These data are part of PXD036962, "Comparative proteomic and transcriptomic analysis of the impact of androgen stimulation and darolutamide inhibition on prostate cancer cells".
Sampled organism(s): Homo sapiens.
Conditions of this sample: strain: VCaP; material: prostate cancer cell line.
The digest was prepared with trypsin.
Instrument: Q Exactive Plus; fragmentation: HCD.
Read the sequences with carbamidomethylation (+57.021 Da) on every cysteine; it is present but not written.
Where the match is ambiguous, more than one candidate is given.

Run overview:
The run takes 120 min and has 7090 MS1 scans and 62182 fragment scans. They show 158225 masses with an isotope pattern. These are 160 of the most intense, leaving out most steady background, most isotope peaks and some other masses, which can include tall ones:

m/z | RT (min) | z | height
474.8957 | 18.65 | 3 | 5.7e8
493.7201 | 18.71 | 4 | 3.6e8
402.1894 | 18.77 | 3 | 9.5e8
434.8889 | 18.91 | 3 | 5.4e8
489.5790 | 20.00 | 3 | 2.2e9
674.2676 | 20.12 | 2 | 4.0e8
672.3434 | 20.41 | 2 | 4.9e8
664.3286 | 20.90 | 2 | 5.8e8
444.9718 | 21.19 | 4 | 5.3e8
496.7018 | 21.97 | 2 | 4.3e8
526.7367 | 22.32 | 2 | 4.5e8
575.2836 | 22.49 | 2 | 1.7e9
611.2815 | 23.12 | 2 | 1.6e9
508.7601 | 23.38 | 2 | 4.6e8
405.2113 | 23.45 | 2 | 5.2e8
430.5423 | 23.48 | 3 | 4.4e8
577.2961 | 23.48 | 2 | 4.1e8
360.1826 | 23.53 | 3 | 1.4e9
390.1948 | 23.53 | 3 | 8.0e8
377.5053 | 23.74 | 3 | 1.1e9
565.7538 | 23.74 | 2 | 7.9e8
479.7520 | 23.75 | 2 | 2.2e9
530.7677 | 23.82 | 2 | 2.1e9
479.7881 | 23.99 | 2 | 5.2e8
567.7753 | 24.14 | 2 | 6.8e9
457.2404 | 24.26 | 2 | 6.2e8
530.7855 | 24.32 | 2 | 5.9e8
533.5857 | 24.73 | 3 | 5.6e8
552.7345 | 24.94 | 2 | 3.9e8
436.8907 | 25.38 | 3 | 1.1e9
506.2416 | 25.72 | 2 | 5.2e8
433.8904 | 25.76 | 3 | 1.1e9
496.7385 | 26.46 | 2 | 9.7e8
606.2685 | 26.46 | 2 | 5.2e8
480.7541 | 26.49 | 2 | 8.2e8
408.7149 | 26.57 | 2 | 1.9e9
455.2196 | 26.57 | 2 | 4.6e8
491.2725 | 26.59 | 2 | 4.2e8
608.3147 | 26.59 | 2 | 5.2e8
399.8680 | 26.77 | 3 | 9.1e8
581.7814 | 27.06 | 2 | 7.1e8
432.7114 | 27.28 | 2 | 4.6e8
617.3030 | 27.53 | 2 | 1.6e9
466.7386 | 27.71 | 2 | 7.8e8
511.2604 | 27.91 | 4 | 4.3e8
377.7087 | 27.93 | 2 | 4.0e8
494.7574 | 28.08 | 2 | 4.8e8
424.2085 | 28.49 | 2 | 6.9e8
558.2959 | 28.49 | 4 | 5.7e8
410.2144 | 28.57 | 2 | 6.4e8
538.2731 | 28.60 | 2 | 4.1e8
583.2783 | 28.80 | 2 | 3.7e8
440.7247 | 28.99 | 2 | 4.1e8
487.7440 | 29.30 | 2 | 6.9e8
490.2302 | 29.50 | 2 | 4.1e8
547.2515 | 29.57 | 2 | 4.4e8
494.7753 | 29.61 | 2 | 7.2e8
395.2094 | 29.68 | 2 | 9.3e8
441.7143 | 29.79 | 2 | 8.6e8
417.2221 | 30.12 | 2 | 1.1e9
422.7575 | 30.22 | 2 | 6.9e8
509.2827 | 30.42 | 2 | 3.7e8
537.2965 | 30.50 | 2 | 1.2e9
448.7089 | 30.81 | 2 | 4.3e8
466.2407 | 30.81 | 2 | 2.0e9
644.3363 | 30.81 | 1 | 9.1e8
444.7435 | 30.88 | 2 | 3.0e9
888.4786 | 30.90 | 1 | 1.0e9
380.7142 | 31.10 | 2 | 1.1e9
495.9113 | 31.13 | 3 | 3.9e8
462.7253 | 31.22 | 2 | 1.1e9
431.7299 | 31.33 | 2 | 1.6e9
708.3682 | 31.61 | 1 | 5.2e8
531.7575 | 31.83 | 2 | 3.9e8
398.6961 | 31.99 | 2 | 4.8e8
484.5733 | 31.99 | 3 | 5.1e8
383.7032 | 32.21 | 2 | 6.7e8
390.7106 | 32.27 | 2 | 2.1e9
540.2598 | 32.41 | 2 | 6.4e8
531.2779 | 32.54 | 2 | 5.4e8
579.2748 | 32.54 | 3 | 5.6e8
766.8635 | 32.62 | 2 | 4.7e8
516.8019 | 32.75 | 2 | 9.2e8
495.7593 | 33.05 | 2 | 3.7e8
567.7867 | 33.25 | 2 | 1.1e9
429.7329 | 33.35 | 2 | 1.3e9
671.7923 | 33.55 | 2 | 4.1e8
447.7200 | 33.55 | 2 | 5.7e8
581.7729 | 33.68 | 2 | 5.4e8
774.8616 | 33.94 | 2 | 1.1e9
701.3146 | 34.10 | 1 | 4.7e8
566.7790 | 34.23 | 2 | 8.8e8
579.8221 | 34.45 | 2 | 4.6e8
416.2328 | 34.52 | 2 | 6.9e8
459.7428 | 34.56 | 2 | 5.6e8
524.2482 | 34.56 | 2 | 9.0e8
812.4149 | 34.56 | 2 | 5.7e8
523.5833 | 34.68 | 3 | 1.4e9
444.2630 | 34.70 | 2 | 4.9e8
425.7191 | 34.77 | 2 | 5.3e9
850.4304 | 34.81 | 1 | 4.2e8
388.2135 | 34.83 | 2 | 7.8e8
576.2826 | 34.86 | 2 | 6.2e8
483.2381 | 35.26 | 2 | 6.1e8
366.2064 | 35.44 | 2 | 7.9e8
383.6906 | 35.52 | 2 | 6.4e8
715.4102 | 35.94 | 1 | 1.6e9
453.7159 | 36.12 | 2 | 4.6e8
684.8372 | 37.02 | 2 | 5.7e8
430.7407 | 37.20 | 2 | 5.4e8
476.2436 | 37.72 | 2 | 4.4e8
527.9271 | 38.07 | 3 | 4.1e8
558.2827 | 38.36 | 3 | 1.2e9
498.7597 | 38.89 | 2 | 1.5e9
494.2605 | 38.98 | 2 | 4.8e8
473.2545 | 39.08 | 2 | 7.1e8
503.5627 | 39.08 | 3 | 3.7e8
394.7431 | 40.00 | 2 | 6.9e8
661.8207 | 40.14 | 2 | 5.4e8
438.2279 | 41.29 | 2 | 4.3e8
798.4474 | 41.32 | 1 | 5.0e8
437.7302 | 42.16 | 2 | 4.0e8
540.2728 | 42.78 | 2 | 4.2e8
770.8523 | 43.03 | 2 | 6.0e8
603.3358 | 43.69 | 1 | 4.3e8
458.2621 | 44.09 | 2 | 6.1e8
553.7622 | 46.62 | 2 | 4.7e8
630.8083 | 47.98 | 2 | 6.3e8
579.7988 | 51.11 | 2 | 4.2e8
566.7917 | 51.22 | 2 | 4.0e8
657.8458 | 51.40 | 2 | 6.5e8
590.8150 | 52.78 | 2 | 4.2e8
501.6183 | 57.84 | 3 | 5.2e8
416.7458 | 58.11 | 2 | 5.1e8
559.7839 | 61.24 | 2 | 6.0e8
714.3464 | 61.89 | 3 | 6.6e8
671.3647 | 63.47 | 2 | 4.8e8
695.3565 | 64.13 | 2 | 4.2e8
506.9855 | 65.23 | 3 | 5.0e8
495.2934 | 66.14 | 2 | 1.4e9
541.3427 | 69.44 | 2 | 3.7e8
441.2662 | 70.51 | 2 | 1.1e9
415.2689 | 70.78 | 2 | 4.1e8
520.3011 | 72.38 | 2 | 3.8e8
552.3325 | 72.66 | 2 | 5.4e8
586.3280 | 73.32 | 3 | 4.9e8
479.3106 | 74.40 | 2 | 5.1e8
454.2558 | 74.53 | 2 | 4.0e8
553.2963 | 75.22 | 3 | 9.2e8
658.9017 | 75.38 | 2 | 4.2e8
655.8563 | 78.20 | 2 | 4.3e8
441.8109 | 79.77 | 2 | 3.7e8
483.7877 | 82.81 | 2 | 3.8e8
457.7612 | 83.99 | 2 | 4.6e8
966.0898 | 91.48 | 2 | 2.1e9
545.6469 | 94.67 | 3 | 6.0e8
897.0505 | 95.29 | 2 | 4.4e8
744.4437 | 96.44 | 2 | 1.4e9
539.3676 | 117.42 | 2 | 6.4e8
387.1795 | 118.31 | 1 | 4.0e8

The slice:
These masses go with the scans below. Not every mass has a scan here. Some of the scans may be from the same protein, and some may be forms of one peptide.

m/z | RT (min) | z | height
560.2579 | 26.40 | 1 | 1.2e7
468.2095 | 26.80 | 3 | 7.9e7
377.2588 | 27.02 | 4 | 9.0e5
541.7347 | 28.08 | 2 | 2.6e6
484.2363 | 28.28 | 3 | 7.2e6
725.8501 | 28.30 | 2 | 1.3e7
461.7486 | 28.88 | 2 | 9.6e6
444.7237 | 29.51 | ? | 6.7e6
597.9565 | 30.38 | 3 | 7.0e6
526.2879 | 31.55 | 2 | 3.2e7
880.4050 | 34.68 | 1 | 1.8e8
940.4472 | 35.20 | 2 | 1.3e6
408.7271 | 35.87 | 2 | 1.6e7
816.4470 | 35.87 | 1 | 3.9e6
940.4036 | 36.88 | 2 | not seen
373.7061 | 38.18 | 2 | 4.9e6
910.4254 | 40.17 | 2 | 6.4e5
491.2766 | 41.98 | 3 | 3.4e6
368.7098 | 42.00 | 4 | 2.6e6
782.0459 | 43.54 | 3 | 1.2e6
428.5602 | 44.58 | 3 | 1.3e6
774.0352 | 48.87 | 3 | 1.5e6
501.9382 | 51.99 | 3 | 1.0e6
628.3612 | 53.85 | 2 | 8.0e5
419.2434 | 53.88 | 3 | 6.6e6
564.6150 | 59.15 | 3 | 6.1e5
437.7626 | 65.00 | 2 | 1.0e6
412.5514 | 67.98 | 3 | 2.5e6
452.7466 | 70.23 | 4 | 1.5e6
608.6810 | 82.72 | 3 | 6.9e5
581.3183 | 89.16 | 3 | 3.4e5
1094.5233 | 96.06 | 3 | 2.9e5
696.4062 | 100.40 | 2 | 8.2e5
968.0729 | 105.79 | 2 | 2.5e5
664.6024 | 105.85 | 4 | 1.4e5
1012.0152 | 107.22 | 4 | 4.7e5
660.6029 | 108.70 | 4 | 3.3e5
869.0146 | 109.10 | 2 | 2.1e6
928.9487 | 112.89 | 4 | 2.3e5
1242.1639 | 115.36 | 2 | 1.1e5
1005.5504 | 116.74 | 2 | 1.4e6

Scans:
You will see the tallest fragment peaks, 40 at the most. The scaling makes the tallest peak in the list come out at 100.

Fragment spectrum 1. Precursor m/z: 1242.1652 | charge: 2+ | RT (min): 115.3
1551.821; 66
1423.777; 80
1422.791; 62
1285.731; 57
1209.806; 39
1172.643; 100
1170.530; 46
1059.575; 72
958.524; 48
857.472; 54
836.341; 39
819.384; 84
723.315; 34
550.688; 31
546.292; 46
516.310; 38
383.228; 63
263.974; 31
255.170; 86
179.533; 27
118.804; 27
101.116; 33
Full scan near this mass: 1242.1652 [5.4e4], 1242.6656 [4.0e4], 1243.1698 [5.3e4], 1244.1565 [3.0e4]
Marked peaks: 516.310 -> y4; 857.472 -> y8; 958.524 -> y9 +T; 1059.575 -> y10 +T; 1172.643 -> y11 +L; 1285.731 -> y12 +L; 1422.791 -> y13 +H; 1551.821 -> y14 +E; 255.170 -> b2 +[Formyl]-LL; 383.228 -> b3 +Q; 546.292 -> b4 +Y; 819.384 -> b7 +SDA
Top hit: [Formyl]-LLQYSDALEHLLTTGQGVVLER (very likely, 90%)
Source protein: NADH dehydrogenase [ubiquinone] 1 alpha subcomplex subunit 10, mitochondrial (NDUFA10, O95299)

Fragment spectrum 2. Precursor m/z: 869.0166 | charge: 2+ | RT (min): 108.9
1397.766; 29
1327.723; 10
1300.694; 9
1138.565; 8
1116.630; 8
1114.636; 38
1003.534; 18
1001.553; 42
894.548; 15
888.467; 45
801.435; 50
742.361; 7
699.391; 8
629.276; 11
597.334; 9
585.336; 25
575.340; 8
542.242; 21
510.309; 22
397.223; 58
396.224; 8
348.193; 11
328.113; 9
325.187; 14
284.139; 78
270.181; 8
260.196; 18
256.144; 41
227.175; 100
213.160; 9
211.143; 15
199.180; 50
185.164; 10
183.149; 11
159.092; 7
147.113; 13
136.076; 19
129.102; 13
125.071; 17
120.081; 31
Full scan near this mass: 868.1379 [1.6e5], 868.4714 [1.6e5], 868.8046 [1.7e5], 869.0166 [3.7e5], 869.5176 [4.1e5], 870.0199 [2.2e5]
Marked peaks: 147.113 -> y1 +K; 260.196 -> y2 +I; 575.340 -> y5 +SLD; 801.435 -> y7 +PE; 888.467 -> y8 +S; 1001.553 -> y9 +L; 1114.636 -> y10 +L; 1397.766 -> y12 +PW; 699.391 -> y12++; 227.175 -> b2 +IL; 129.102 -> y1-H2O; 199.180 -> a2; 183.149 -> internal IP-CO; 211.143 -> internal IP; 256.144 -> internal PW-CO; 284.139 -> internal PW; 397.223 -> internal IPW; 510.309 -> internal LIPW; 542.242 -> internal PESLD; 159.092 -> immonium W
Top hit: ILIPWLLSPESLDIK (near certain, 99%)
Source protein: Atlastin-1 (ATL1, Q8WXF7)

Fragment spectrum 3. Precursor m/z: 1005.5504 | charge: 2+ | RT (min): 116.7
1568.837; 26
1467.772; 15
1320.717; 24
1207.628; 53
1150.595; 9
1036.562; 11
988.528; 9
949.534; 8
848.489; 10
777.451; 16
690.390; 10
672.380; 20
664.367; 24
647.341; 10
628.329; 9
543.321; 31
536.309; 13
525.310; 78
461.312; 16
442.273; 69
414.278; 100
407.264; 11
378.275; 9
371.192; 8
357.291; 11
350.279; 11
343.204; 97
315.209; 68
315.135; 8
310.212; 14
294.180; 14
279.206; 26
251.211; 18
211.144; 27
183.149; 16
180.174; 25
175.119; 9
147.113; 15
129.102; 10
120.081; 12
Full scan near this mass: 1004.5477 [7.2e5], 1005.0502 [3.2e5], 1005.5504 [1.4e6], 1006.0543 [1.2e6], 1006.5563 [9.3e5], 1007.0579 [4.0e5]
Marked peaks: -
Top hit: none found

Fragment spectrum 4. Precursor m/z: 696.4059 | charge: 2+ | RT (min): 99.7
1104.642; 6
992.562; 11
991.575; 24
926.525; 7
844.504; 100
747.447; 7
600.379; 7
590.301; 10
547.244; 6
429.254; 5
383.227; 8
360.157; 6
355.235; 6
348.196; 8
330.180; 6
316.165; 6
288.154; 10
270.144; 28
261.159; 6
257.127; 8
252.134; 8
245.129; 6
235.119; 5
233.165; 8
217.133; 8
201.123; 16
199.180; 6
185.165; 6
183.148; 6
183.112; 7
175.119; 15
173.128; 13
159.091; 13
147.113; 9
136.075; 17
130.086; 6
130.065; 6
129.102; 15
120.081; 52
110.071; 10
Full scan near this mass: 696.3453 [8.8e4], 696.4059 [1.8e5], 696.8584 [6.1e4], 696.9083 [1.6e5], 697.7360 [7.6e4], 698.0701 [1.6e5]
Marked peaks: 175.119 -> y1 +R; 600.379 -> y5; 747.447 -> y6 +F; 844.504 -> y7 +P; 991.575 -> y8 +F; 1104.642 -> y9 +L; 201.123 -> b2 +LS; 288.154 -> b3 +S; 183.112 -> b2-H2O; 270.144 -> b3-H2O; 383.227 -> b4-H2O; 173.128 -> a2; 217.133 -> internal FP-CO; 233.165 -> internal LF-CO; 245.129 -> internal FP; 261.159 -> internal LF; 316.165 -> internal PFA; 355.235 -> internal LLQ; 120.081 -> immonium F
Top hit: LSSLFPFALLQR (near certain, 99%)
Source protein: Myotubularin-related protein 12 (MTMR12, Q9C0I1)

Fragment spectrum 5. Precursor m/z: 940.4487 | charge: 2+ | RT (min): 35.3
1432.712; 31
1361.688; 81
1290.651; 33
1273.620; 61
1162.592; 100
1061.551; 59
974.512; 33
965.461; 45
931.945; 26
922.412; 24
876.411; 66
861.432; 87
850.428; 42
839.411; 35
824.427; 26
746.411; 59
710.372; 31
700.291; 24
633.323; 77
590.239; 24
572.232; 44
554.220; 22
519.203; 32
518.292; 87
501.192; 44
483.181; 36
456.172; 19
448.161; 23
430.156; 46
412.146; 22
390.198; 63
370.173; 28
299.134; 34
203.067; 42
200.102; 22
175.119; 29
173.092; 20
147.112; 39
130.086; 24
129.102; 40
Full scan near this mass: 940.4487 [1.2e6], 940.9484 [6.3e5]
Marked peaks: 147.112 -> y1 +K; 390.198 -> y3 +NE; 518.292 -> y4 +K; 633.323 -> y5 +D; 746.411 -> y6 +I; 861.432 -> y7 +D; 974.512 -> y8 +L; 1061.551 -> y9 +S; 1162.592 -> y10 +T; 1290.651 -> y11 +Q; 1361.688 -> y12 +A; 1432.712 -> y13 +A; 839.411 -> y16++ +SGT; 203.067 -> b2 +SD; 448.161 -> b5 +SGT; 519.203 -> b6 +A; 590.239 -> b7 +A; 129.102 -> y1-H2O; 130.086 -> y1-NH3; 1273.620 -> y11-NH3; 430.156 -> b5-H2O; 501.192 -> b6-H2O; 572.232 -> b7-H2O; 700.291 -> b8-H2O; 931.945 -> precursor-NH3++; 173.092 -> internal TA; 200.102 -> internal AQ
Top hit: SDSGTAAQTSLDIDKNEK (near certain, 99%)
Source protein: BRCA1-A complex subunit RAP80 (UIMC1, Q96RL1)

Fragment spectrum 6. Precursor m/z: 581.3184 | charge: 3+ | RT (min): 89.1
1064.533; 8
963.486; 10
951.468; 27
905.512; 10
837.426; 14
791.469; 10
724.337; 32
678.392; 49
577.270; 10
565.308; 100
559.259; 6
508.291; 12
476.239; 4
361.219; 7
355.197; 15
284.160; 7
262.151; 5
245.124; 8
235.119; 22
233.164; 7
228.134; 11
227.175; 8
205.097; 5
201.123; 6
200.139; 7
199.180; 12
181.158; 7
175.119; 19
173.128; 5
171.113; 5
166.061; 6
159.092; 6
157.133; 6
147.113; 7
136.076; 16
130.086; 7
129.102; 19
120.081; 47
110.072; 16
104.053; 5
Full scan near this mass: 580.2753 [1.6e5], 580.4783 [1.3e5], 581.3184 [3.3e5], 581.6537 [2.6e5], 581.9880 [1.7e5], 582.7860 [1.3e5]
Marked peaks: 175.119 -> y1 +R; 262.151 -> y2 +S; 361.219 -> y3 +V; 508.291 -> y4 +F; 565.308 -> y5 +G; 678.392 -> y6 +I; 791.469 -> y7 +L; 905.512 -> y8 +N; 235.119 -> b2 +PH; 577.270 -> b6; 724.337 -> b7 +F; 837.426 -> b8 +L; 951.468 -> b9 +N; 476.239 -> b9++; 245.124 -> y2-NH3; 559.259 -> b6-H2O; 171.113 -> internal IG; 199.180 -> internal LI-CO; 200.139 -> internal LN-CO; 205.097 -> internal GF; 227.175 -> internal LI; 228.134 -> internal LN; 110.072 -> immonium H; 120.081 -> immonium F
Top hit: PHPSSAFLNLIGFVSR (near certain, 99%)
Source protein: Biliverdin reductase A (BLVRA, P53004)

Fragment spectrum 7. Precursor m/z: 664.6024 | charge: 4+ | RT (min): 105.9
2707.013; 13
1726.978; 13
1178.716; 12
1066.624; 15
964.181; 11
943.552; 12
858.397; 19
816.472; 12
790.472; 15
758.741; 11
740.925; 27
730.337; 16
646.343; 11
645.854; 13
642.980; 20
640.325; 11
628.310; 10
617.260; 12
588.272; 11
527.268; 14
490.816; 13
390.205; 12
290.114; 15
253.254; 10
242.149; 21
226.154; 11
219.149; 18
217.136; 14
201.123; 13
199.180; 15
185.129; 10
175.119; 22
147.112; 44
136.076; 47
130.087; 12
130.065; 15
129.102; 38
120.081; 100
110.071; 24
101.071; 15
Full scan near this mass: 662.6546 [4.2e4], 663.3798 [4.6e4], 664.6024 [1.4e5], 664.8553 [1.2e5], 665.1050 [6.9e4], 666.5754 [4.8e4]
Marked peaks: 147.112 -> y1 +K; 816.472 -> y7; 1066.624 -> y9 +HI; 740.925 -> y13++; 790.472 -> y14++ +V; 617.260 -> b5; 730.337 -> b6 +L; 858.397 -> b7 +Q; 588.272 -> b10++ +M[Oxidation]AV; 129.102 -> y1-H2O; 130.087 -> y1-NH3; 201.123 -> internal SL; 242.149 -> internal LQ; 101.071 -> immonium Q; 110.071 -> immonium H; 120.081 -> immonium F
Top hit: EDRESLQM[Oxidation]AVGPFLHILESNLLK (very likely, 90%)
Source protein: Lysophosphatidic acid phosphatase type 6 (ACP6, Q9NPH0)

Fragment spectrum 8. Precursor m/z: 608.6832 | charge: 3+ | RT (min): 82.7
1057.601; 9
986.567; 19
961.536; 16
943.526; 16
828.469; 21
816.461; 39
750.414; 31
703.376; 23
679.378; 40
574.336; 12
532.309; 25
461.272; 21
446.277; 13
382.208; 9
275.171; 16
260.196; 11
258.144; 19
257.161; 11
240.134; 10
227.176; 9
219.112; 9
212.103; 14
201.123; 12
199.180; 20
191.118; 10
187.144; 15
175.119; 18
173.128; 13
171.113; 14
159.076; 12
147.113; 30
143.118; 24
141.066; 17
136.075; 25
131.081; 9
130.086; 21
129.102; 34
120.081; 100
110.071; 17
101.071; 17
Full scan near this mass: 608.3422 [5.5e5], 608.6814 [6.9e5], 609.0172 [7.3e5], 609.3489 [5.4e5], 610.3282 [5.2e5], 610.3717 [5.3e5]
Marked peaks: 147.113 -> y1 +K; 275.171 -> y2 +Q; 461.272 -> y4 +SV; 532.309 -> y5 +A; 679.378 -> y6 +F; 750.414 -> y7 +A; 961.536 -> b9; 129.102 -> y1-H2O; 130.086 -> y1-NH3; 257.161 -> y2-H2O; 258.144 -> y2-NH3; 943.526 -> b9-H2O; 1057.601 -> b10-NH3; 131.081 -> internal AS-CO; 141.066 -> internal AS-H2O; 143.118 -> internal GL-CO; 159.076 -> internal AS; 171.113 -> internal GL; 173.128 -> internal SL-CO; 191.118 -> internal AF-CO; 201.123 -> internal SL; 219.112 -> internal AF; 101.071 -> immonium Q; 120.081 -> immonium F
Top hit: KLVGLESFSLAFASVQK (very likely, 90%)
Source protein: Small subunit processome component 20 homolog (UTP20, O75691)

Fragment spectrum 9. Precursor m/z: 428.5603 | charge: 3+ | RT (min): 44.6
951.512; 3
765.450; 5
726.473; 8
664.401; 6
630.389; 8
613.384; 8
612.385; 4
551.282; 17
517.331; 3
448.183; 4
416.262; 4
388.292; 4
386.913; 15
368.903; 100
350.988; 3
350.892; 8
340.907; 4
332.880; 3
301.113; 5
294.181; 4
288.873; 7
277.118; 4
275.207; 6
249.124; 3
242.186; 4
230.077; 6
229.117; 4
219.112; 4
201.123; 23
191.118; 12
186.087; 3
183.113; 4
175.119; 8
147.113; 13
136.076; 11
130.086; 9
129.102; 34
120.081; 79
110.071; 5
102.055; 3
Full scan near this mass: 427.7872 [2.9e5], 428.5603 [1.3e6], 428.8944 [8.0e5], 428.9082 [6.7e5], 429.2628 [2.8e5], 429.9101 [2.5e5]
Marked peaks: -
Top hit: unassigned

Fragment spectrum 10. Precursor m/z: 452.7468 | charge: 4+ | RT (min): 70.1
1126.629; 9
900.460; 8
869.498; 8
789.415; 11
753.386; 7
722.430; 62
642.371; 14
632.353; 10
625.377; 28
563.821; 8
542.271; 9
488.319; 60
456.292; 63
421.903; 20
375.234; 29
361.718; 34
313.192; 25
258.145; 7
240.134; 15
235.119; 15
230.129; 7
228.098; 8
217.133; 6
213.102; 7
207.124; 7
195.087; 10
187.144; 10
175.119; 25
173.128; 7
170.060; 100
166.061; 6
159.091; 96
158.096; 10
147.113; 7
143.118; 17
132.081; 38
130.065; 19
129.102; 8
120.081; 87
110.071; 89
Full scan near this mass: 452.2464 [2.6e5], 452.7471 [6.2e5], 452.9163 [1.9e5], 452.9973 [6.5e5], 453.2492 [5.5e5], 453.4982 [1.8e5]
Marked peaks: 175.119 -> y1 +R; 375.234 -> y3 +SL; 488.319 -> y4 +L; 625.377 -> y5 +H; 313.192 -> y5++; 722.430 -> y6 +P; 361.718 -> y6++; 869.498 -> y7 +F; 1126.629 -> y10 +GSL; 563.821 -> y10++; 632.353 -> y11++ +H; 421.903 -> y11+++; 230.129 -> a2; 195.087 -> internal HG; 207.124 -> internal PH-CO; 235.119 -> internal PH; 240.134 -> internal GSL-H2O; 258.145 -> internal GSL; 110.071 -> immonium H; 120.081 -> immonium F; 159.091 -> immonium W
Top hit: WASSLHGSLFPHLSLR (near certain, 99%)
Source protein: Aladin (AAAS, Q9NRG9)

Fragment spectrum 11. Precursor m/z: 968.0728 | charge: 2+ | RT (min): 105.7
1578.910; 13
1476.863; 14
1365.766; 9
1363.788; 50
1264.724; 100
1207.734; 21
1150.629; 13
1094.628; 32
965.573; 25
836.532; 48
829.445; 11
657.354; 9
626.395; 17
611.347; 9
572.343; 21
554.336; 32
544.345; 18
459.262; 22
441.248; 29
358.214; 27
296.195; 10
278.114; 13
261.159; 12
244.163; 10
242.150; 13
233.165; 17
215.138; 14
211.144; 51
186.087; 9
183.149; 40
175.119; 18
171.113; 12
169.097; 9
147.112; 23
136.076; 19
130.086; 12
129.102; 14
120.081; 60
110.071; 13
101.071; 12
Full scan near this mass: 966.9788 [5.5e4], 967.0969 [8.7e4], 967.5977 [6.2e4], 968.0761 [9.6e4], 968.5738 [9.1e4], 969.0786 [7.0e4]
Marked peaks: 175.119 -> y1 +R; 626.395 -> y6; 836.532 -> y8 +PL; 965.573 -> y9 +E; 1094.628 -> y10 +E; 1264.724 -> y12 +GL; 1363.788 -> y13 +V; 1476.863 -> y14 +L; 211.144 -> b2 +PL; 358.214 -> b3 +F; 459.262 -> b4 +T; 572.343 -> b5 +L; 441.248 -> b4-H2O; 554.336 -> b5-H2O; 183.149 -> a2; 544.345 -> a5; 171.113 -> internal GL; 215.138 -> internal TL; 233.165 -> internal LF-CO; 242.150 -> internal LAG; 261.159 -> internal LF; 120.081 -> immonium F
Top hit: PLFTLVGLEEPLPLAGIR (near certain, 99%)
Source protein: Protein KTI12 homolog (KTI12, Q96EK9)

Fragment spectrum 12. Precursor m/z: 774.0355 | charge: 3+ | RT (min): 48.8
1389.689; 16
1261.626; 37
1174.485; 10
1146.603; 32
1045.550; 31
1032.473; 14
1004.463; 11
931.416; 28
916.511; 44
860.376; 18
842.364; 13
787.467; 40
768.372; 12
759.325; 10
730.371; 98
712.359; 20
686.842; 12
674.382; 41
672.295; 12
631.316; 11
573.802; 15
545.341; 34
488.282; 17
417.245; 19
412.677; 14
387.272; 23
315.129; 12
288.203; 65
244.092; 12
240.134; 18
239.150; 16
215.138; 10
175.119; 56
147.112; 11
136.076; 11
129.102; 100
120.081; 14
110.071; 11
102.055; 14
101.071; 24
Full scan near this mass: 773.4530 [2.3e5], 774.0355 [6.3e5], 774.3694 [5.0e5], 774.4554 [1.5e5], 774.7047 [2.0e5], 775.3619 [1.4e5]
Marked peaks: 175.119 -> y1 +R; 288.203 -> y2 +I; 417.245 -> y3 +E; 545.341 -> y4 +K; 674.382 -> y5 +E; 787.467 -> y6 +L; 916.511 -> y7 +E; 1045.550 -> y8 +E; 1146.603 -> y9 +T; 573.802 -> y9++; 1261.626 -> y10 +D; 631.316 -> y10++; 1389.689 -> y11 +Q; 1032.473 -> y18++; 672.295 -> b6; 759.325 -> b7 +S; 860.376 -> b8 +T; 931.416 -> b9 +A; 1174.485 -> b11 +QD; 239.150 -> b2-H2O; 240.134 -> b2-NH3; 120.081 -> b2-H2O++; 842.364 -> b8-H2O; 244.092 -> internal QD; 315.129 -> internal QGE; 101.071 -> immonium Q; 102.055 -> immonium E
Top hit: KQGEDNSTAQDTEELEKEIR (near certain, 99%)
Source protein: Protein LYRIC (MTDH, Q86UE4)

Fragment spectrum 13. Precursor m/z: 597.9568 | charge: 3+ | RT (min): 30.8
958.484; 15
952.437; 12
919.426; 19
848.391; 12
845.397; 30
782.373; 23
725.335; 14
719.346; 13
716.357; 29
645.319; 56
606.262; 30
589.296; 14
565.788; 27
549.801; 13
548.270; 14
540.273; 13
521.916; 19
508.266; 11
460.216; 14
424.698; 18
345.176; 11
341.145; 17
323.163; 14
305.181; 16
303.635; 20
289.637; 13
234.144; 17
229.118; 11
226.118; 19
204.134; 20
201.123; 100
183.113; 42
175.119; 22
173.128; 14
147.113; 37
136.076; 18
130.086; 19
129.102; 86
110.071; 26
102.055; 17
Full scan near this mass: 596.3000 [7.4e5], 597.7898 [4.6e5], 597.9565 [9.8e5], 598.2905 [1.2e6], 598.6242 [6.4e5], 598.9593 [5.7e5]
Marked peaks: 147.113 -> y1 +K; 234.144 -> y2 +S; 548.270 -> y5 +ADQ; 645.319 -> y6 +P; 323.163 -> y6++; 716.357 -> y7 +A; 845.397 -> y8 +E; 958.484 -> y9 +L; 782.373 -> y14++; 521.916 -> y14+++; 229.118 -> b2 +EV; 129.102 -> y1-H2O; 130.086 -> y1-NH3; 345.176 -> y3-NH3; 725.335 -> y13-NH3++; 102.055 -> a1; 201.123 -> a2; 226.118 -> internal PQ; 341.145 -> internal PQD; 606.262 -> internal PQDQH; 719.346 -> internal PQDQHL; 110.071 -> immonium H
Top hit: EVPQDQHLEAPADQSK (near certain, 99%)
Source protein: Small ribosomal subunit protein mS23 (MRPS23, Q9Y3D9)

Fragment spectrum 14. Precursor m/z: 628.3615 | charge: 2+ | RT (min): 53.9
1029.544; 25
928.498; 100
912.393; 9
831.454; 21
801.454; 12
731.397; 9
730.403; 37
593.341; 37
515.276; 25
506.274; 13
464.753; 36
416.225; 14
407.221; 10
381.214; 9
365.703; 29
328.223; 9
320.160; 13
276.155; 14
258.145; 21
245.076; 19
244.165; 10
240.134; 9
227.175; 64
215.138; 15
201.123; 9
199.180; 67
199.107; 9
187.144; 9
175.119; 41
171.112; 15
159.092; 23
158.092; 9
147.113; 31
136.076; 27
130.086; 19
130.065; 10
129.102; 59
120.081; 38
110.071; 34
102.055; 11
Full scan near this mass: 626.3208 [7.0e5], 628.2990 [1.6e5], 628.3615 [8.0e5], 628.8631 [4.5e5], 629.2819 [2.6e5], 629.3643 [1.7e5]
Marked peaks: 175.119 -> y1 +R; 593.341 -> y5; 730.403 -> y6 +H; 365.703 -> y6++; 831.454 -> y7 +T; 416.225 -> y7++; 928.498 -> y8 +P; 464.753 -> y8++; 1029.544 -> y9 +T; 515.276 -> y9++; 227.175 -> b2 +LL; 328.223 -> b3 +T; 158.092 -> y1-NH3; 407.221 -> y7-H2O++; 506.274 -> y9-H2O++; 199.180 -> a2; 171.112 -> internal TP-CO; 187.144 -> internal LT-CO; 199.107 -> internal TP; 215.138 -> internal LT; 110.071 -> immonium H; 120.081 -> immonium F
Top hit: LLTPTHSFLAR (near certain, 99%)
Source protein: Ensconsin (MAP7, Q14244)

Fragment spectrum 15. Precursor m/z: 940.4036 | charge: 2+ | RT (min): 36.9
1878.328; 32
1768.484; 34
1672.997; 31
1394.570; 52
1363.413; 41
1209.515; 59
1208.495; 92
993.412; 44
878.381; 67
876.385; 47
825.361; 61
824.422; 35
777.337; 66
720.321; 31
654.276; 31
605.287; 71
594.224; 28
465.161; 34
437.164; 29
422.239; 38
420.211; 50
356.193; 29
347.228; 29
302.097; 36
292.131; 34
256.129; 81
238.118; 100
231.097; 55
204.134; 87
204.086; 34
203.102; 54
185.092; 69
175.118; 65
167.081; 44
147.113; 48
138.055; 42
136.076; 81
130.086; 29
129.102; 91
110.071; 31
Marked peaks: 147.113 -> y1 +K; 204.134 -> y2 +G; 420.211 -> y4 +TN[Deamidated]; 605.287 -> y6 +AN; 720.321 -> y7 +D; 777.337 -> y8 +G; 878.381 -> y9 +T; 993.412 -> y10 +D; 1208.495 -> y12 +SQ; 1394.570 -> y13 +W; 825.361 -> y16++ +PSA; 231.097 -> b2 +TE; 129.102 -> y1-H2O; 130.086 -> y1-NH3; 654.276 -> b6-H2O; 203.102 -> a2; 167.081 -> internal PS-H2O; 185.092 -> internal PS; 238.118 -> internal PSA-H2O; 256.129 -> internal PSA
Top hit: TEPSAWSQDTGDANTN[Deamidated]GK (near certain, 98%)
Source protein: Protein LYRIC (MTDH, Q86UE4)

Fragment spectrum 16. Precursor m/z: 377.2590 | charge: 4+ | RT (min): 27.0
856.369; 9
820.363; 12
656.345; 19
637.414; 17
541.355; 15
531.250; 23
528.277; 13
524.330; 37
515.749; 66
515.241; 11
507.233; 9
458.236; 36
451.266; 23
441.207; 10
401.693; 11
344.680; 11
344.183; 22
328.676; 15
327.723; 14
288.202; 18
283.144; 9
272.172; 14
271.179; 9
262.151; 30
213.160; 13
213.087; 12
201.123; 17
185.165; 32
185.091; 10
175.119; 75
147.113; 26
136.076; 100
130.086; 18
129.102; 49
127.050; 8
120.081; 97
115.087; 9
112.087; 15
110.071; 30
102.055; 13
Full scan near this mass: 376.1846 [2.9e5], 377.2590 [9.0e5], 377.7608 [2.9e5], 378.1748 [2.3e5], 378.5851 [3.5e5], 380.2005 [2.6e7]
Marked peaks: 175.119 -> y1 +R; 288.202 -> y2 +L; 541.355 -> y4 +RP; 271.179 -> y4++; 327.723 -> y5++ +L; 213.160 -> b2 +VL; 524.330 -> y4-NH3; 637.414 -> y5-NH3; 185.165 -> a2; 112.087 -> immonium R-NH3
Top hit: VLRLLRTLRPLR (very likely, 90%)
Source protein: Voltage-dependent T-type calcium channel subunit alpha-1G (CACNA1G, O43497) (or a close relative)

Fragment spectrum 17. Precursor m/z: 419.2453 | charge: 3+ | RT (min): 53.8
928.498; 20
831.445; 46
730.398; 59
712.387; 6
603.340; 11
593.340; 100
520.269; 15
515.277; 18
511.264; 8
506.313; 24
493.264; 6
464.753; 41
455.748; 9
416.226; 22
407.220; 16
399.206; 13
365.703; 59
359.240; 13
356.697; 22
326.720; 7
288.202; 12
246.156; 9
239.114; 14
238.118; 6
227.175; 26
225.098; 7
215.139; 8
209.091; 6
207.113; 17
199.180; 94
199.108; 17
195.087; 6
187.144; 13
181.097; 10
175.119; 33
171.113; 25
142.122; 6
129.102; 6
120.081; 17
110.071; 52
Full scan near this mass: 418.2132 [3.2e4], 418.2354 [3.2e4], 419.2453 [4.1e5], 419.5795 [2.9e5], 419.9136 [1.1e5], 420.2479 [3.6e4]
Same neutral mass as scan 14, at another charge and at about the same time. Recurring here: scan 14's y5, y6, y6++, y7, y7++, y8, y8++ and y9++.
Marked peaks: 175.119 -> y1 +R; 246.156 -> y2 +A; 359.240 -> y3 +L; 593.340 -> y5 +SF; 730.398 -> y6 +H; 365.703 -> y6++; 831.445 -> y7 +T; 416.226 -> y7++; 928.498 -> y8 +P; 464.753 -> y8++; 515.277 -> y9++ +T; 227.175 -> b2 +LL; 712.387 -> y6-H2O; 356.697 -> y6-H2O++; 407.220 -> y7-H2O++; 455.748 -> y8-H2O++; 199.180 -> a2; 171.113 -> internal TP-CO; 181.097 -> internal TP-H2O; 187.144 -> internal LT-CO; 199.108 -> internal TP; 215.139 -> internal LT; 225.098 -> internal HS; 239.114 -> internal TH; 110.071 -> immonium H; 120.081 -> immonium F
Top hit: LLTPTHSFLAR (near certain, 99%)
Source protein: Ensconsin (MAP7, Q14244)

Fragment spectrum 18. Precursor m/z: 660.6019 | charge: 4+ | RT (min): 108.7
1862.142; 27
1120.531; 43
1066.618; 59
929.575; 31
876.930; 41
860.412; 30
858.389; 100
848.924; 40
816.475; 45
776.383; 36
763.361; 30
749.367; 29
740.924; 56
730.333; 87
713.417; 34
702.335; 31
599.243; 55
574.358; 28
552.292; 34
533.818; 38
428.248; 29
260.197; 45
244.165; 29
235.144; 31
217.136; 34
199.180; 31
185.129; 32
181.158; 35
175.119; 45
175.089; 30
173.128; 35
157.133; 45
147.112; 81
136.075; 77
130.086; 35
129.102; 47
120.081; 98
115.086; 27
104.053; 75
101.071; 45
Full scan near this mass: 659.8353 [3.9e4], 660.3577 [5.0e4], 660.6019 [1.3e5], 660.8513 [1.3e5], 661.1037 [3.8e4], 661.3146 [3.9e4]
Compared with scan 7, this peptide measures about 16.00 Da lighter. Shared peaks include scan 7's b6, b7, y1, y7, y9 and y13++.
Marked peaks: 147.112 -> y1 +K; 260.197 -> y2 +L; 244.165 -> y4++ +NL; 574.358 -> y5 +S; 816.475 -> y7 +LE; 929.575 -> y8 +I; 1066.618 -> y9 +H; 533.818 -> y9++; 740.924 -> y13++; 730.333 -> b6; 858.389 -> b7 +Q; 129.102 -> y1-H2O; 130.086 -> y1-NH3; 599.243 -> b5-H2O; 702.335 -> a6; 428.248 -> internal SNLL; 101.071 -> immonium Q; 104.053 -> immonium M; 120.081 -> immonium F
Top hit: EDRESLQMAVGPFLHILESNLLK (very likely, 90%)
Source protein: Lysophosphatidic acid phosphatase type 6 (ACP6, Q9NPH0)

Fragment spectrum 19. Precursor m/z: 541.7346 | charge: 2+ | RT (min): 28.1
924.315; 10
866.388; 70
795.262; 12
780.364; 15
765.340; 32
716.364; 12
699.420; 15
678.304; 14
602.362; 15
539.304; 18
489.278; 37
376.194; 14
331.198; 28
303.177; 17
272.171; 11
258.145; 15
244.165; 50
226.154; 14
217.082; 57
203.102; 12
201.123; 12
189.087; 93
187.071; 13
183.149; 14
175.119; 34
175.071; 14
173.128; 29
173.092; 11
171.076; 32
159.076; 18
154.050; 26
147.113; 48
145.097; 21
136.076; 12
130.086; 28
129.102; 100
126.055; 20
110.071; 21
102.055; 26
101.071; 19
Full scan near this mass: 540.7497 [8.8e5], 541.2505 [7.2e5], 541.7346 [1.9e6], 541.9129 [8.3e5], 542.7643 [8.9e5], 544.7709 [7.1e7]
Marked peaks: 147.113 -> y1 +K; 244.165 -> y2 +P; 331.198 -> y3 +S; 678.304 -> y5 +W[Dioxidation]E; 765.340 -> y6 +S; 866.388 -> y7 +T; 217.082 -> b2 +SE; 129.102 -> y1-H2O; 130.086 -> y1-NH3; 226.154 -> y2-H2O; 189.087 -> a2; 102.055 -> immonium E
Top hit: SETSW[Dioxidation]ESPK (very likely, 90%)
Source protein: Protein LYRIC (MTDH, Q86UE4)

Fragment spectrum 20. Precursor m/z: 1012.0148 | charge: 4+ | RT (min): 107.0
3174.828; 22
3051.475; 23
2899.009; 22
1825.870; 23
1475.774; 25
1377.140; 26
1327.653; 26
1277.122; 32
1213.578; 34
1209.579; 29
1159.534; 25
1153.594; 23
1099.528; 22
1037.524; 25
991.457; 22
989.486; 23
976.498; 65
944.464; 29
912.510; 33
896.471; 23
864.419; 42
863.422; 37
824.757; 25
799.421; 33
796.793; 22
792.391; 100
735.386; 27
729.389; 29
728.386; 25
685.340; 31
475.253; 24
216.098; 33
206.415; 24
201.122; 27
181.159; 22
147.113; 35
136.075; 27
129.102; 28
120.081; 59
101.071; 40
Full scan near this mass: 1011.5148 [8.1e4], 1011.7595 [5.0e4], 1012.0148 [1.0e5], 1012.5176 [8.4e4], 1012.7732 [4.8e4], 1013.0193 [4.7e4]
Marked peaks: 147.113 -> y1 +K; 475.253 -> y4 +EAQ; 792.391 -> y7 +GLM[Oxidation]; 863.422 -> y8 +A; 976.498 -> y9 +L; 944.464 -> b9; 1159.534 -> b11 +SQ; 685.340 -> b13++ +PL; 1277.122 -> b24++; 129.102 -> y1-H2O; 728.386 -> y7-CH4SO; 912.510 -> y9-CH4SO; 216.098 -> internal ASG; 101.071 -> immonium Q; 120.081 -> immonium F; 729.389 -> y7-CH4SO 13C; 864.419 -> y8 13C
Top hit: APPPHQSTQSQPLASGSFLHQLDQVTSQVLAGLM[Oxidation]EAQK with an M+2 precursor (toss-up, 50%) or APPPHQSTQSQPLASGSFLHQ[Deamidated]LDQVTSQVLAGLM[Oxidation]EAQK with an M+1 precursor (long shot, 5%)
The extra dalton could be deamidation or an isotope peak.
Source protein: Protein KTI12 homolog (KTI12, Q96EK9), if the peptide is right

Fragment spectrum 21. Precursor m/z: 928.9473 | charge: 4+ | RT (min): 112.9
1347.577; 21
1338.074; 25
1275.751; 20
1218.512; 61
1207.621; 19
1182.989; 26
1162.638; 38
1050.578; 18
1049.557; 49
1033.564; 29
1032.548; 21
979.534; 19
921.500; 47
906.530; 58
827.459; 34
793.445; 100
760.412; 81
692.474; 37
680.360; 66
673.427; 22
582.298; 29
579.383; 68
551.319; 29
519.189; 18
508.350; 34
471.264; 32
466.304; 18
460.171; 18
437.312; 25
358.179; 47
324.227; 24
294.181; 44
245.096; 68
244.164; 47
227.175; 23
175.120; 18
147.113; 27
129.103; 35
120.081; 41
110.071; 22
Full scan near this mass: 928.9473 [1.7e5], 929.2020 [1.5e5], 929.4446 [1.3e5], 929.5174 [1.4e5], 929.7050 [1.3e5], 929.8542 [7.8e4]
Marked peaks: 147.113 -> y1 +K; 294.181 -> y2 +F; 551.319 -> y5 +SGI; 680.360 -> y6 +E; 793.445 -> y7 +L; 906.530 -> y8 +L; 460.171 -> b4; 1182.989 -> b20++; 1218.512 -> b21++ +A; 129.103 -> y1-H2O; 1338.074 -> b24-H2O++; 110.071 -> immonium H; 120.081 -> immonium F
Top hit: DSQEFPLHCGESQFFHTTSEALGSLLLESGIFK with an M+1 precursor (very likely, 90%)
Source protein: Beta/gamma crystallin domain-containing protein 1 (CRYBG1, Q9Y4K1)

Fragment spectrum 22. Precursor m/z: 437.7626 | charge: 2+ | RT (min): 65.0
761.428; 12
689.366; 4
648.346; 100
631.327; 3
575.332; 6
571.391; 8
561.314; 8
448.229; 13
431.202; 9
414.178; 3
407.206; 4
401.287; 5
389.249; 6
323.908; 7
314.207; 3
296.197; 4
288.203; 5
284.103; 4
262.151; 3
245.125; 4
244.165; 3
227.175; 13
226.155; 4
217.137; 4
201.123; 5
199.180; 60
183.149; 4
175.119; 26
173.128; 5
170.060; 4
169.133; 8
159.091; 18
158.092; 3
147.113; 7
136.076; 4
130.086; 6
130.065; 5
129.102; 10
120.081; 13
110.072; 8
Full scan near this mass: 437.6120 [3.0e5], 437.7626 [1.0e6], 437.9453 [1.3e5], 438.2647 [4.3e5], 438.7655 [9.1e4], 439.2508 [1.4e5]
Marked peaks: 175.119 -> y1 +R; 262.151 -> y2 +S; 448.229 -> y3 +W; 561.314 -> y4 +I; 648.346 -> y5 +S; 761.428 -> y6 +I; 227.175 -> b2 +LI; 314.207 -> b3 +S; 158.092 -> y1-NH3; 245.125 -> y2-NH3; 431.202 -> y3-NH3; 296.197 -> b3-H2O; 199.180 -> a2; 173.128 -> internal IS-CO; 201.123 -> internal IS; 159.091 -> immonium W
Top hit: LISIWSR (near certain, 99%)
Source protein: Small subunit processome component 20 homolog (UTP20, O75691)

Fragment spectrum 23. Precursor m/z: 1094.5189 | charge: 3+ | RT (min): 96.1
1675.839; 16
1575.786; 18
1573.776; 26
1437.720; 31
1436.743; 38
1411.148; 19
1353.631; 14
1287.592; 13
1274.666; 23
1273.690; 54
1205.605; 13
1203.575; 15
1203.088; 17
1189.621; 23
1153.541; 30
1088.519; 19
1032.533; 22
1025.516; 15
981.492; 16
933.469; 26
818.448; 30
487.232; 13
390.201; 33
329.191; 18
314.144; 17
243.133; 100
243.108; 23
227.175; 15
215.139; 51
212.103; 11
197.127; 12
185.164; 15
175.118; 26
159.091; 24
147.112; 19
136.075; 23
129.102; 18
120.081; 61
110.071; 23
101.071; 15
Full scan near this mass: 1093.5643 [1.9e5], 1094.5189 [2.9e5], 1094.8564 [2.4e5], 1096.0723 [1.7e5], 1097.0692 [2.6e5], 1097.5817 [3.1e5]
Marked peaks: 175.118 -> y1 +R; 818.448 -> y7; 933.469 -> y8 +D; 1032.533 -> y9 +V; 1273.690 -> y12 +GAI; 1436.743 -> y13 +Y; 1573.776 -> y14 +H; 1153.541 -> y21++; 1203.088 -> y22++ +V; 243.133 -> b2 +LE; 390.201 -> b3 +F; 1287.592 -> y23-NH3++; 215.139 -> a2; 1088.519 -> precursor-NH3+++; 101.071 -> immonium Q; 110.071 -> immonium H; 120.081 -> immonium F; 136.075 -> immonium Y; 159.091 -> immonium W
Top hit: LEFAN[Deamidated]GGWVMNDEAATHYGAIVDQMTLGLR with an M+1 precursor (toss-up, 50%) or LEFANGGWVMN[Deamidated]DEAATHYGAIVDQMTLGLR with an M+1 precursor (long shot, 35%)
Source protein: Lysosomal alpha-mannosidase (MAN2B1, O00754)

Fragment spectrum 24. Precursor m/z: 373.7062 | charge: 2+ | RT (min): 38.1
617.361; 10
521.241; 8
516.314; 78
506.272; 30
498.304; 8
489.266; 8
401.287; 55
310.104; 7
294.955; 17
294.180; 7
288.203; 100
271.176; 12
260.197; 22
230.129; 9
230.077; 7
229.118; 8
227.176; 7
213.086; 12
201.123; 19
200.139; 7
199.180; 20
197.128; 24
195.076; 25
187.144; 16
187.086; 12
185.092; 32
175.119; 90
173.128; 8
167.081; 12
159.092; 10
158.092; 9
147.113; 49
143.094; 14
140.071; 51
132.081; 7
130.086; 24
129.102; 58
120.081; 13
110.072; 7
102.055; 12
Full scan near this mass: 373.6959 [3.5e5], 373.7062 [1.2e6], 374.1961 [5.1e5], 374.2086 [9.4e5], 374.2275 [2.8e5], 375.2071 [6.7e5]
Marked peaks: 147.113 -> y1 +K; 489.266 -> y5; 617.361 -> y6 +K; 129.102 -> y1-H2O; 130.086 -> y1-NH3; 102.055 -> a1
Top hit: EKGEVGK (likely, 75%) or EKGEGVK (long shot, 15%)
Different peptides fit this precursor.
Source protein: Rab3 GTPase-activating protein catalytic subunit (RAB3GAP1, Q15042), if the peptide is right

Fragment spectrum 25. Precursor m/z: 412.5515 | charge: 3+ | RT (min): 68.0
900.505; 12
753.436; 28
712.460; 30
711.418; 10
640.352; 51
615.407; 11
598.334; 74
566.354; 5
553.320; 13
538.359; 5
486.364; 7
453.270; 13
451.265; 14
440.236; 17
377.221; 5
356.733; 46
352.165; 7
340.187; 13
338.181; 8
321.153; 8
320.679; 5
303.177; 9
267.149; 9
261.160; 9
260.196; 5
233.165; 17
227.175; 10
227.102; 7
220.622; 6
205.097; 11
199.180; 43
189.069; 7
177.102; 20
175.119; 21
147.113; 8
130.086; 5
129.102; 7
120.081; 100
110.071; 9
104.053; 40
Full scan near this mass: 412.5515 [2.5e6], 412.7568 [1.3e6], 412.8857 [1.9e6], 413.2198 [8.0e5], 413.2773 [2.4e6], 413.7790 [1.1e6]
Marked peaks: 175.119 -> y1 +R; 303.177 -> y2 +Q; 440.236 -> y3 +H; 220.622 -> y3++; 553.320 -> y4 +L; 640.352 -> y5 +S; 320.679 -> y5++; 753.436 -> y6 +L; 377.221 -> y6++; 900.505 -> y7 +F; 189.069 -> b2 +MG; 177.102 -> internal GF-CO; 205.097 -> internal GF; 233.165 -> internal FL-CO; 261.160 -> internal FL; 338.181 -> internal SLH; 352.165 -> internal GFF; 451.265 -> internal LSLH; 104.053 -> immonium M; 110.071 -> immonium H; 120.081 -> immonium F
Top hit: MGFFLSLHQR (near certain, 99%)
Source protein: Protein AAR2 homolog (AAR2, Q9Y312)

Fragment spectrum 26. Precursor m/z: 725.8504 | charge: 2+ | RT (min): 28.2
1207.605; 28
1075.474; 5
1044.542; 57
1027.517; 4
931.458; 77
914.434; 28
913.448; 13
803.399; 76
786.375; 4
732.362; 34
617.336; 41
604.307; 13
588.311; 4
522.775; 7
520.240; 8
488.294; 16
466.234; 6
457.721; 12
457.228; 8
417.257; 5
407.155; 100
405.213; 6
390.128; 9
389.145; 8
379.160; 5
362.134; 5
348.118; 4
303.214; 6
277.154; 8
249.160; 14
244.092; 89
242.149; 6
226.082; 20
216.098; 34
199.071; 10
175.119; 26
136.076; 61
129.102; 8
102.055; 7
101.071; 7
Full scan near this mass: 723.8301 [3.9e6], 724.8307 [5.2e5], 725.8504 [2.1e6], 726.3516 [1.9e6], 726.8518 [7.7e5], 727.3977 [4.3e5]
Marked peaks: 175.119 -> y1 +R; 303.214 -> y2 +K; 417.257 -> y3 +N; 488.294 -> y4 +A; 617.336 -> y5 +E; 732.362 -> y6 +D; 803.399 -> y7 +A; 931.458 -> y8 +Q; 466.234 -> y8++; 1044.542 -> y9 +L; 522.775 -> y9++; 1207.605 -> y10 +Y; 604.307 -> y10++; 244.092 -> b2 +NE; 407.155 -> b3 +Y; 520.240 -> b4 +L; 786.375 -> y7-NH3; 913.448 -> y8-H2O; 914.434 -> y8-NH3; 457.228 -> y8-H2O++; 457.721 -> y8-NH3++; 1027.517 -> y9-NH3; 226.082 -> b2-H2O; 389.145 -> b3-H2O; 390.128 -> b3-NH3; 216.098 -> a2; 379.160 -> a3; 242.149 -> internal LQ; 249.160 -> internal YL-CO; 277.154 -> internal YL; 405.213 -> internal YLQ; 101.071 -> immonium Q; 102.055 -> immonium E; 136.076 -> immonium Y
Top hit: NEYLQADEANKR (near certain, 99%)
Source protein: E3 ubiquitin-protein ligase RNF14 (RNF14, Q9UBS8)

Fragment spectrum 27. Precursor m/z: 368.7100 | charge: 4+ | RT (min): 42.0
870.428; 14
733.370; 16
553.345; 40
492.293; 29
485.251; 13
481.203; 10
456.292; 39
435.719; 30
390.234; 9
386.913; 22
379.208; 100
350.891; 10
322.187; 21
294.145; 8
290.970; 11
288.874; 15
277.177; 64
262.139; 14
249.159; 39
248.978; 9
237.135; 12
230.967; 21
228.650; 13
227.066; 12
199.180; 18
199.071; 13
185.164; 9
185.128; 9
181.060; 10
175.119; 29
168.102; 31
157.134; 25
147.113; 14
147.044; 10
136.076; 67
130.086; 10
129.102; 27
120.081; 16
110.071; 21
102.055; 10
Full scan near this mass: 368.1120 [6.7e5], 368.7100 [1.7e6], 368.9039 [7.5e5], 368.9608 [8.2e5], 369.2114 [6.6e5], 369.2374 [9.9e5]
Marked peaks: 147.113 -> y1 +K; 262.139 -> y2 +D; 733.370 -> y6; 870.428 -> y7 +H; 435.719 -> y7++; 485.251 -> y8++ +V; 390.234 -> b3 +IIY; 129.102 -> y1-H2O; 130.086 -> y1-NH3; 199.180 -> a2; 481.203 -> internal VHDE; 102.055 -> immonium E; 110.071 -> immonium H; 136.076 -> immonium Y
Top hit: IIYIVHDEVKDK (near certain, 99%)
Source protein: Proteasome subunit alpha type-3 (PSMA3, P25788)

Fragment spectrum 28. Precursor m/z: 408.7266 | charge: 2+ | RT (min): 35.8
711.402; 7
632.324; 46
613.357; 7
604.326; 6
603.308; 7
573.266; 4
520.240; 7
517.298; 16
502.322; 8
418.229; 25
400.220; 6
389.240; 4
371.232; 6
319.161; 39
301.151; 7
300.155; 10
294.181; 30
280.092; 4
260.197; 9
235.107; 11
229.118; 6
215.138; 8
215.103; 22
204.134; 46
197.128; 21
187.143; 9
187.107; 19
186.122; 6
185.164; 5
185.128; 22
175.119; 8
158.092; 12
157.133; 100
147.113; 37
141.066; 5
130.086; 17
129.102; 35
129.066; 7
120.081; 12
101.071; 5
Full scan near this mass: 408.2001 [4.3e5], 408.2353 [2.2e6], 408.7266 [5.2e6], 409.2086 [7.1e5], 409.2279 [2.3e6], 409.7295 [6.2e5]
Marked peaks: 147.113 -> y1 +K; 204.134 -> y2 +G; 319.161 -> y3 +D; 418.229 -> y4 +V; 517.298 -> y5 +V; 632.324 -> y6 +D; 185.128 -> b2 +AL; 300.155 -> b3 +D; 129.102 -> y1-H2O; 130.086 -> y1-NH3; 186.122 -> y2-H2O; 187.107 -> y2-NH3; 301.151 -> y3-H2O; 400.220 -> y4-H2O; 157.133 -> a2; 215.103 -> internal DV; 229.118 -> internal LD
Top hit: ALDVVDGK (near certain, 99%)
Source protein: Beta/gamma crystallin domain-containing protein 1 (CRYBG1, Q9Y4K1)

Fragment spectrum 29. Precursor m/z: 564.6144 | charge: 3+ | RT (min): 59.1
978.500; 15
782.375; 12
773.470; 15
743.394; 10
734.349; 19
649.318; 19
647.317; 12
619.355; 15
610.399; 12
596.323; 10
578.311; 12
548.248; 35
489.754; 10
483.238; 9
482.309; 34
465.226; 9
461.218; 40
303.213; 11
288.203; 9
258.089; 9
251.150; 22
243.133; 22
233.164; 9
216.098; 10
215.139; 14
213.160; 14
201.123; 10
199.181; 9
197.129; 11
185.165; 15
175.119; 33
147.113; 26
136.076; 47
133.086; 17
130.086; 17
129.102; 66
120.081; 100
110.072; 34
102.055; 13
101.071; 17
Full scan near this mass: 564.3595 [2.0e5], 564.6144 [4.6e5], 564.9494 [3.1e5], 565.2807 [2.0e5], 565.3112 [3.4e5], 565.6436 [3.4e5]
Marked peaks: 147.113 -> y1 +K; 461.218 -> y4 +PCG; 548.248 -> y5 +S; 647.317 -> y6 +V; 734.349 -> y7 +S; 251.150 -> b2 +LH; 483.238 -> b4 +MT; 596.323 -> b5 +I; 743.394 -> b6 +F; 129.102 -> y1-H2O; 130.086 -> y1-NH3; 465.226 -> b4-H2O; 578.311 -> b5-H2O; 197.129 -> internal TI-H2O; 215.139 -> internal TI; 216.098 -> internal SQ; 258.089 -> internal PC; 101.071 -> immonium Q; 110.072 -> immonium H; 120.081 -> immonium F
Top hit: LHMTIFSQSVSPCGK (near certain, 99%)
Source protein: THO complex subunit 6 (THOC6, Q86W42)

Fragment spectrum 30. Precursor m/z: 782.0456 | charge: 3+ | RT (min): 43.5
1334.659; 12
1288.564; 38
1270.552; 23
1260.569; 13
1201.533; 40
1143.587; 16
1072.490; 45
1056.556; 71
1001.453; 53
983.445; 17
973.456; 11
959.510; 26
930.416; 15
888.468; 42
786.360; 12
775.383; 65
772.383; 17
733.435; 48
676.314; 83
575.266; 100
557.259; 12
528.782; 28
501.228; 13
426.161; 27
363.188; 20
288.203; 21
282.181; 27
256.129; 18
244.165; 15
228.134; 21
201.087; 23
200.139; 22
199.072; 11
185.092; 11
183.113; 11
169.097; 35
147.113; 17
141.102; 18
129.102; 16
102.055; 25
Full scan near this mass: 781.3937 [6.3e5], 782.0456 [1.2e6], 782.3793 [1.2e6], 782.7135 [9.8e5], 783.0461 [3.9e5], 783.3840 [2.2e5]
Marked peaks: 147.113 -> y1 +K; 363.188 -> y3 +SE; 575.266 -> y5 +PD; 676.314 -> y6 +T; 775.383 -> y7 +V; 888.468 -> y8 +L; 959.510 -> y9 +A; 1056.556 -> y10 +P; 528.782 -> y10++; 1143.587 -> y11 +S; 786.360 -> b6; 930.416 -> b8 +SG; 1001.453 -> b9 +A; 501.228 -> b9++; 1072.490 -> b10 +A; 1201.533 -> b11 +E; 1288.564 -> b12 +S; 129.102 -> y1-H2O; 557.259 -> y5-H2O; 256.129 -> b4-NH3++; 983.445 -> b9-H2O; 1270.552 -> b12-H2O; 102.055 -> a1; 973.456 -> a9; 1260.569 -> a12; 141.102 -> internal PA-CO; 169.097 -> internal PA; 185.092 -> internal SP; 201.087 -> internal AE; 282.181 -> internal PAL
Top hit: ELEREESGAAESPALVTPDSEK (near certain, 99%)
Source protein: Protein KTI12 homolog (KTI12, Q96EK9)

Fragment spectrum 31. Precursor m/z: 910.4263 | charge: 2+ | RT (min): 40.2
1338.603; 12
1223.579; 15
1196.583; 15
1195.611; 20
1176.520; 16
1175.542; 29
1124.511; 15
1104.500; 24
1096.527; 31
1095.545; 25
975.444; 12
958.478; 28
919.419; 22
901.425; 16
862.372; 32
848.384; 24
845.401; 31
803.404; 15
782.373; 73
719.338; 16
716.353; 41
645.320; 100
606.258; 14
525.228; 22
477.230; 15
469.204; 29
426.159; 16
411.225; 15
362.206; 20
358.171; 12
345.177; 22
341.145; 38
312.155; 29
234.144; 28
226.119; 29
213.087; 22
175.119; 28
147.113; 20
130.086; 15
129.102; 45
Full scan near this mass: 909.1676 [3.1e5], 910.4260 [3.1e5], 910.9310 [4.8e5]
Relative to scan 13, this peptide measures about 27.99 Da heavier. Shared peaks include that scan's y1, y2, y6, y7, y8, y9 and y14++.
Marked peaks: 147.113 -> y1 +K; 234.144 -> y2 +S; 362.206 -> y3 +Q; 477.230 -> y4 +D; 645.320 -> y6 +PA; 716.353 -> y7 +A; 845.401 -> y8 +E; 958.478 -> y9 +L; 1095.545 -> y10 +H; 1223.579 -> y11 +Q; 1338.603 -> y12 +D; 782.373 -> y14++ +PQ; 862.372 -> b7; 975.444 -> b8 +L; 1104.500 -> b9 +E; 1175.542 -> b10 +A; 129.102 -> y1-H2O; 130.086 -> y1-NH3; 345.177 -> y3-NH3; 901.425 -> precursor-H2O++; 226.119 -> internal PQ; 341.145 -> internal PQD; 411.225 -> internal LEAP; 469.204 -> internal PQDQ; 606.258 -> internal PQDQH
Top hit: [Formyl]-EVPQDQHLEAPADQSK (very likely, 85%)
Source protein: Small ribosomal subunit protein mS23 (MRPS23, Q9Y3D9)

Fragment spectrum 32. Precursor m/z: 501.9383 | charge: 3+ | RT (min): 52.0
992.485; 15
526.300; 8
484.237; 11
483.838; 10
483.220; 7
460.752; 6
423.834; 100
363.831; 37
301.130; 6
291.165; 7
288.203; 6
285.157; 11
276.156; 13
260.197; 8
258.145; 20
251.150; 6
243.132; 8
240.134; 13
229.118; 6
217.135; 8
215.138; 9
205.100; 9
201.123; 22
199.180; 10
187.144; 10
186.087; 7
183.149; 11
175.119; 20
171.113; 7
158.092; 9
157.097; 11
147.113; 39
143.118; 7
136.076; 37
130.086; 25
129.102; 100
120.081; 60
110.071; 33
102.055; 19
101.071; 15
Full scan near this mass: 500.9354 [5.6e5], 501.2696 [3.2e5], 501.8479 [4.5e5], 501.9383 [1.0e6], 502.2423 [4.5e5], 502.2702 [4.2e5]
Marked peaks: 147.113 -> y1 +K; 992.485 -> y7; 129.102 -> y1-H2O; 130.086 -> y1-NH3; 285.157 -> internal VNA; 102.055 -> immonium E; 110.071 -> immonium H; 120.081 -> immonium F
Top hit: KVNAVFEW[Dioxidation]HITK (long shot, 35%) or TVNTKKDSESAPVK (long shot, 20%)
Different peptides fit this precursor.
Source protein: Peroxisomal multifunctional enzyme type 2 (HSD17B4, P51659), if the peptide is right

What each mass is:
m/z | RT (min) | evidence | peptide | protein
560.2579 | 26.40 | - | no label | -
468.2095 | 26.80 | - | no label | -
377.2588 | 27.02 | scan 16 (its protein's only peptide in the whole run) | VLRLLRTLRPLR | CACNA1G (or a close relative) (rests on one peptide)
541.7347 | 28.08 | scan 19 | SETSW[Dioxidation]ESPK | MTDH
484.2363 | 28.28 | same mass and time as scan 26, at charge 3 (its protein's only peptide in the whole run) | NEYLQADEANKR | RNF14 (rests on one peptide)
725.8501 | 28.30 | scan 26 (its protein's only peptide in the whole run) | NEYLQADEANKR | RNF14 (rests on one peptide)
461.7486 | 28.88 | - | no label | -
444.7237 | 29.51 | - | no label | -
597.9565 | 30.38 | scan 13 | EVPQDQHLEAPADQSK | MRPS23
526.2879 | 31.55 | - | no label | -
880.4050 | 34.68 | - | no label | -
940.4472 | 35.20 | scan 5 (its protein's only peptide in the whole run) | SDSGTAAQTSLDIDKNEK | UIMC1 (rests on one peptide)
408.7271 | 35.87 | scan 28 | ALDVVDGK | CRYBG1
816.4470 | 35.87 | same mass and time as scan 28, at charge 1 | ALDVVDGK | CRYBG1
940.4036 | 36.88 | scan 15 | TEPSAWSQDTGDANTN[Deamidated]GK | MTDH
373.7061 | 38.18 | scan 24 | EKGEVGK (uncertain) | RAB3GAP1, if the peptide is right
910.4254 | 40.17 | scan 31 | [Formyl]-EVPQDQHLEAPADQSK | MRPS23
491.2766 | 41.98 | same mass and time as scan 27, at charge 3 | IIYIVHDEVKDK | PSMA3
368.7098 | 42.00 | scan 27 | IIYIVHDEVKDK | PSMA3
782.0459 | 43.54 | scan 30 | ELEREESGAAESPALVTPDSEK | KTI12
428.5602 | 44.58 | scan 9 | no label | -
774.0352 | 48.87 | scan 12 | KQGEDNSTAQDTEELEKEIR | MTDH
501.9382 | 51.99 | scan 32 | KVNAVFEW[Dioxidation]HITK (only a guess) | HSD17B4, if the peptide is right
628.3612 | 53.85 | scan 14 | LLTPTHSFLAR | MAP7
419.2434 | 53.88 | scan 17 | LLTPTHSFLAR | MAP7
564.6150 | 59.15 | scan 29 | LHMTIFSQSVSPCGK | THOC6
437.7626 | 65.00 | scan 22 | LISIWSR | UTP20
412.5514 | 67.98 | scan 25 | MGFFLSLHQR | AAR2
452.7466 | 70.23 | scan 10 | WASSLHGSLFPHLSLR | AAAS
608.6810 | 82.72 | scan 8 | KLVGLESFSLAFASVQK | UTP20
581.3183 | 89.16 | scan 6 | PHPSSAFLNLIGFVSR | BLVRA
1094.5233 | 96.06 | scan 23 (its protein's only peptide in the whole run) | LEFAN[Deamidated]GGWVMNDEAATHYGAIVDQMTLGLR with an M+1 precursor (uncertain) | MAN2B1 (rests on one peptide)
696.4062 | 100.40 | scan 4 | LSSLFPFALLQR | MTMR12
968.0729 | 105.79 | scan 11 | PLFTLVGLEEPLPLAGIR | KTI12
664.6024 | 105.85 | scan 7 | EDRESLQM[Oxidation]AVGPFLHILESNLLK | ACP6
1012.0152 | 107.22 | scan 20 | APPPHQSTQSQPLASGSFLHQLDQVTSQVLAGLM[Oxidation]EAQK with an M+2 precursor (uncertain) | KTI12, if the peptide is right
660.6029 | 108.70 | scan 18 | EDRESLQMAVGPFLHILESNLLK | ACP6
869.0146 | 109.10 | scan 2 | ILIPWLLSPESLDIK | ATL1
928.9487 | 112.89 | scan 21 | DSQEFPLHCGESQFFHTTSEALGSLLLESGIFK with an M+1 precursor | CRYBG1
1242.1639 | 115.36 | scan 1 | [Formyl]-LLQYSDALEHLLTTGQGVVLER | NDUFA10
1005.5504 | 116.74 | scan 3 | no label | -

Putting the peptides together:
- Scans 8 and 22: 2 peptides of Small subunit processome component 20 homolog (UTP20, O75691). These scans cover residues 1205-1211 and 2702-2718 of its 2785 residues.
- Scans 11 and 30: 2 peptides of Protein KTI12 homolog (KTI12, Q96EK9). These scans cover residues 173-194 and 228-245 of its 354 residues. Scan 20 may belong here too.
- Scans 12, 15 and 19: 3 peptides of Protein LYRIC (MTDH, Q86UE4). These scans cover residues 317-334, 451-470 and 562-570 of its 582 residues.
- Scans 21 and 28: 2 peptides of Beta/gamma crystallin domain-containing protein 1 (CRYBG1, Q9Y4K1). These scans cover residues 59-66 and 71-103 of its 2131 residues.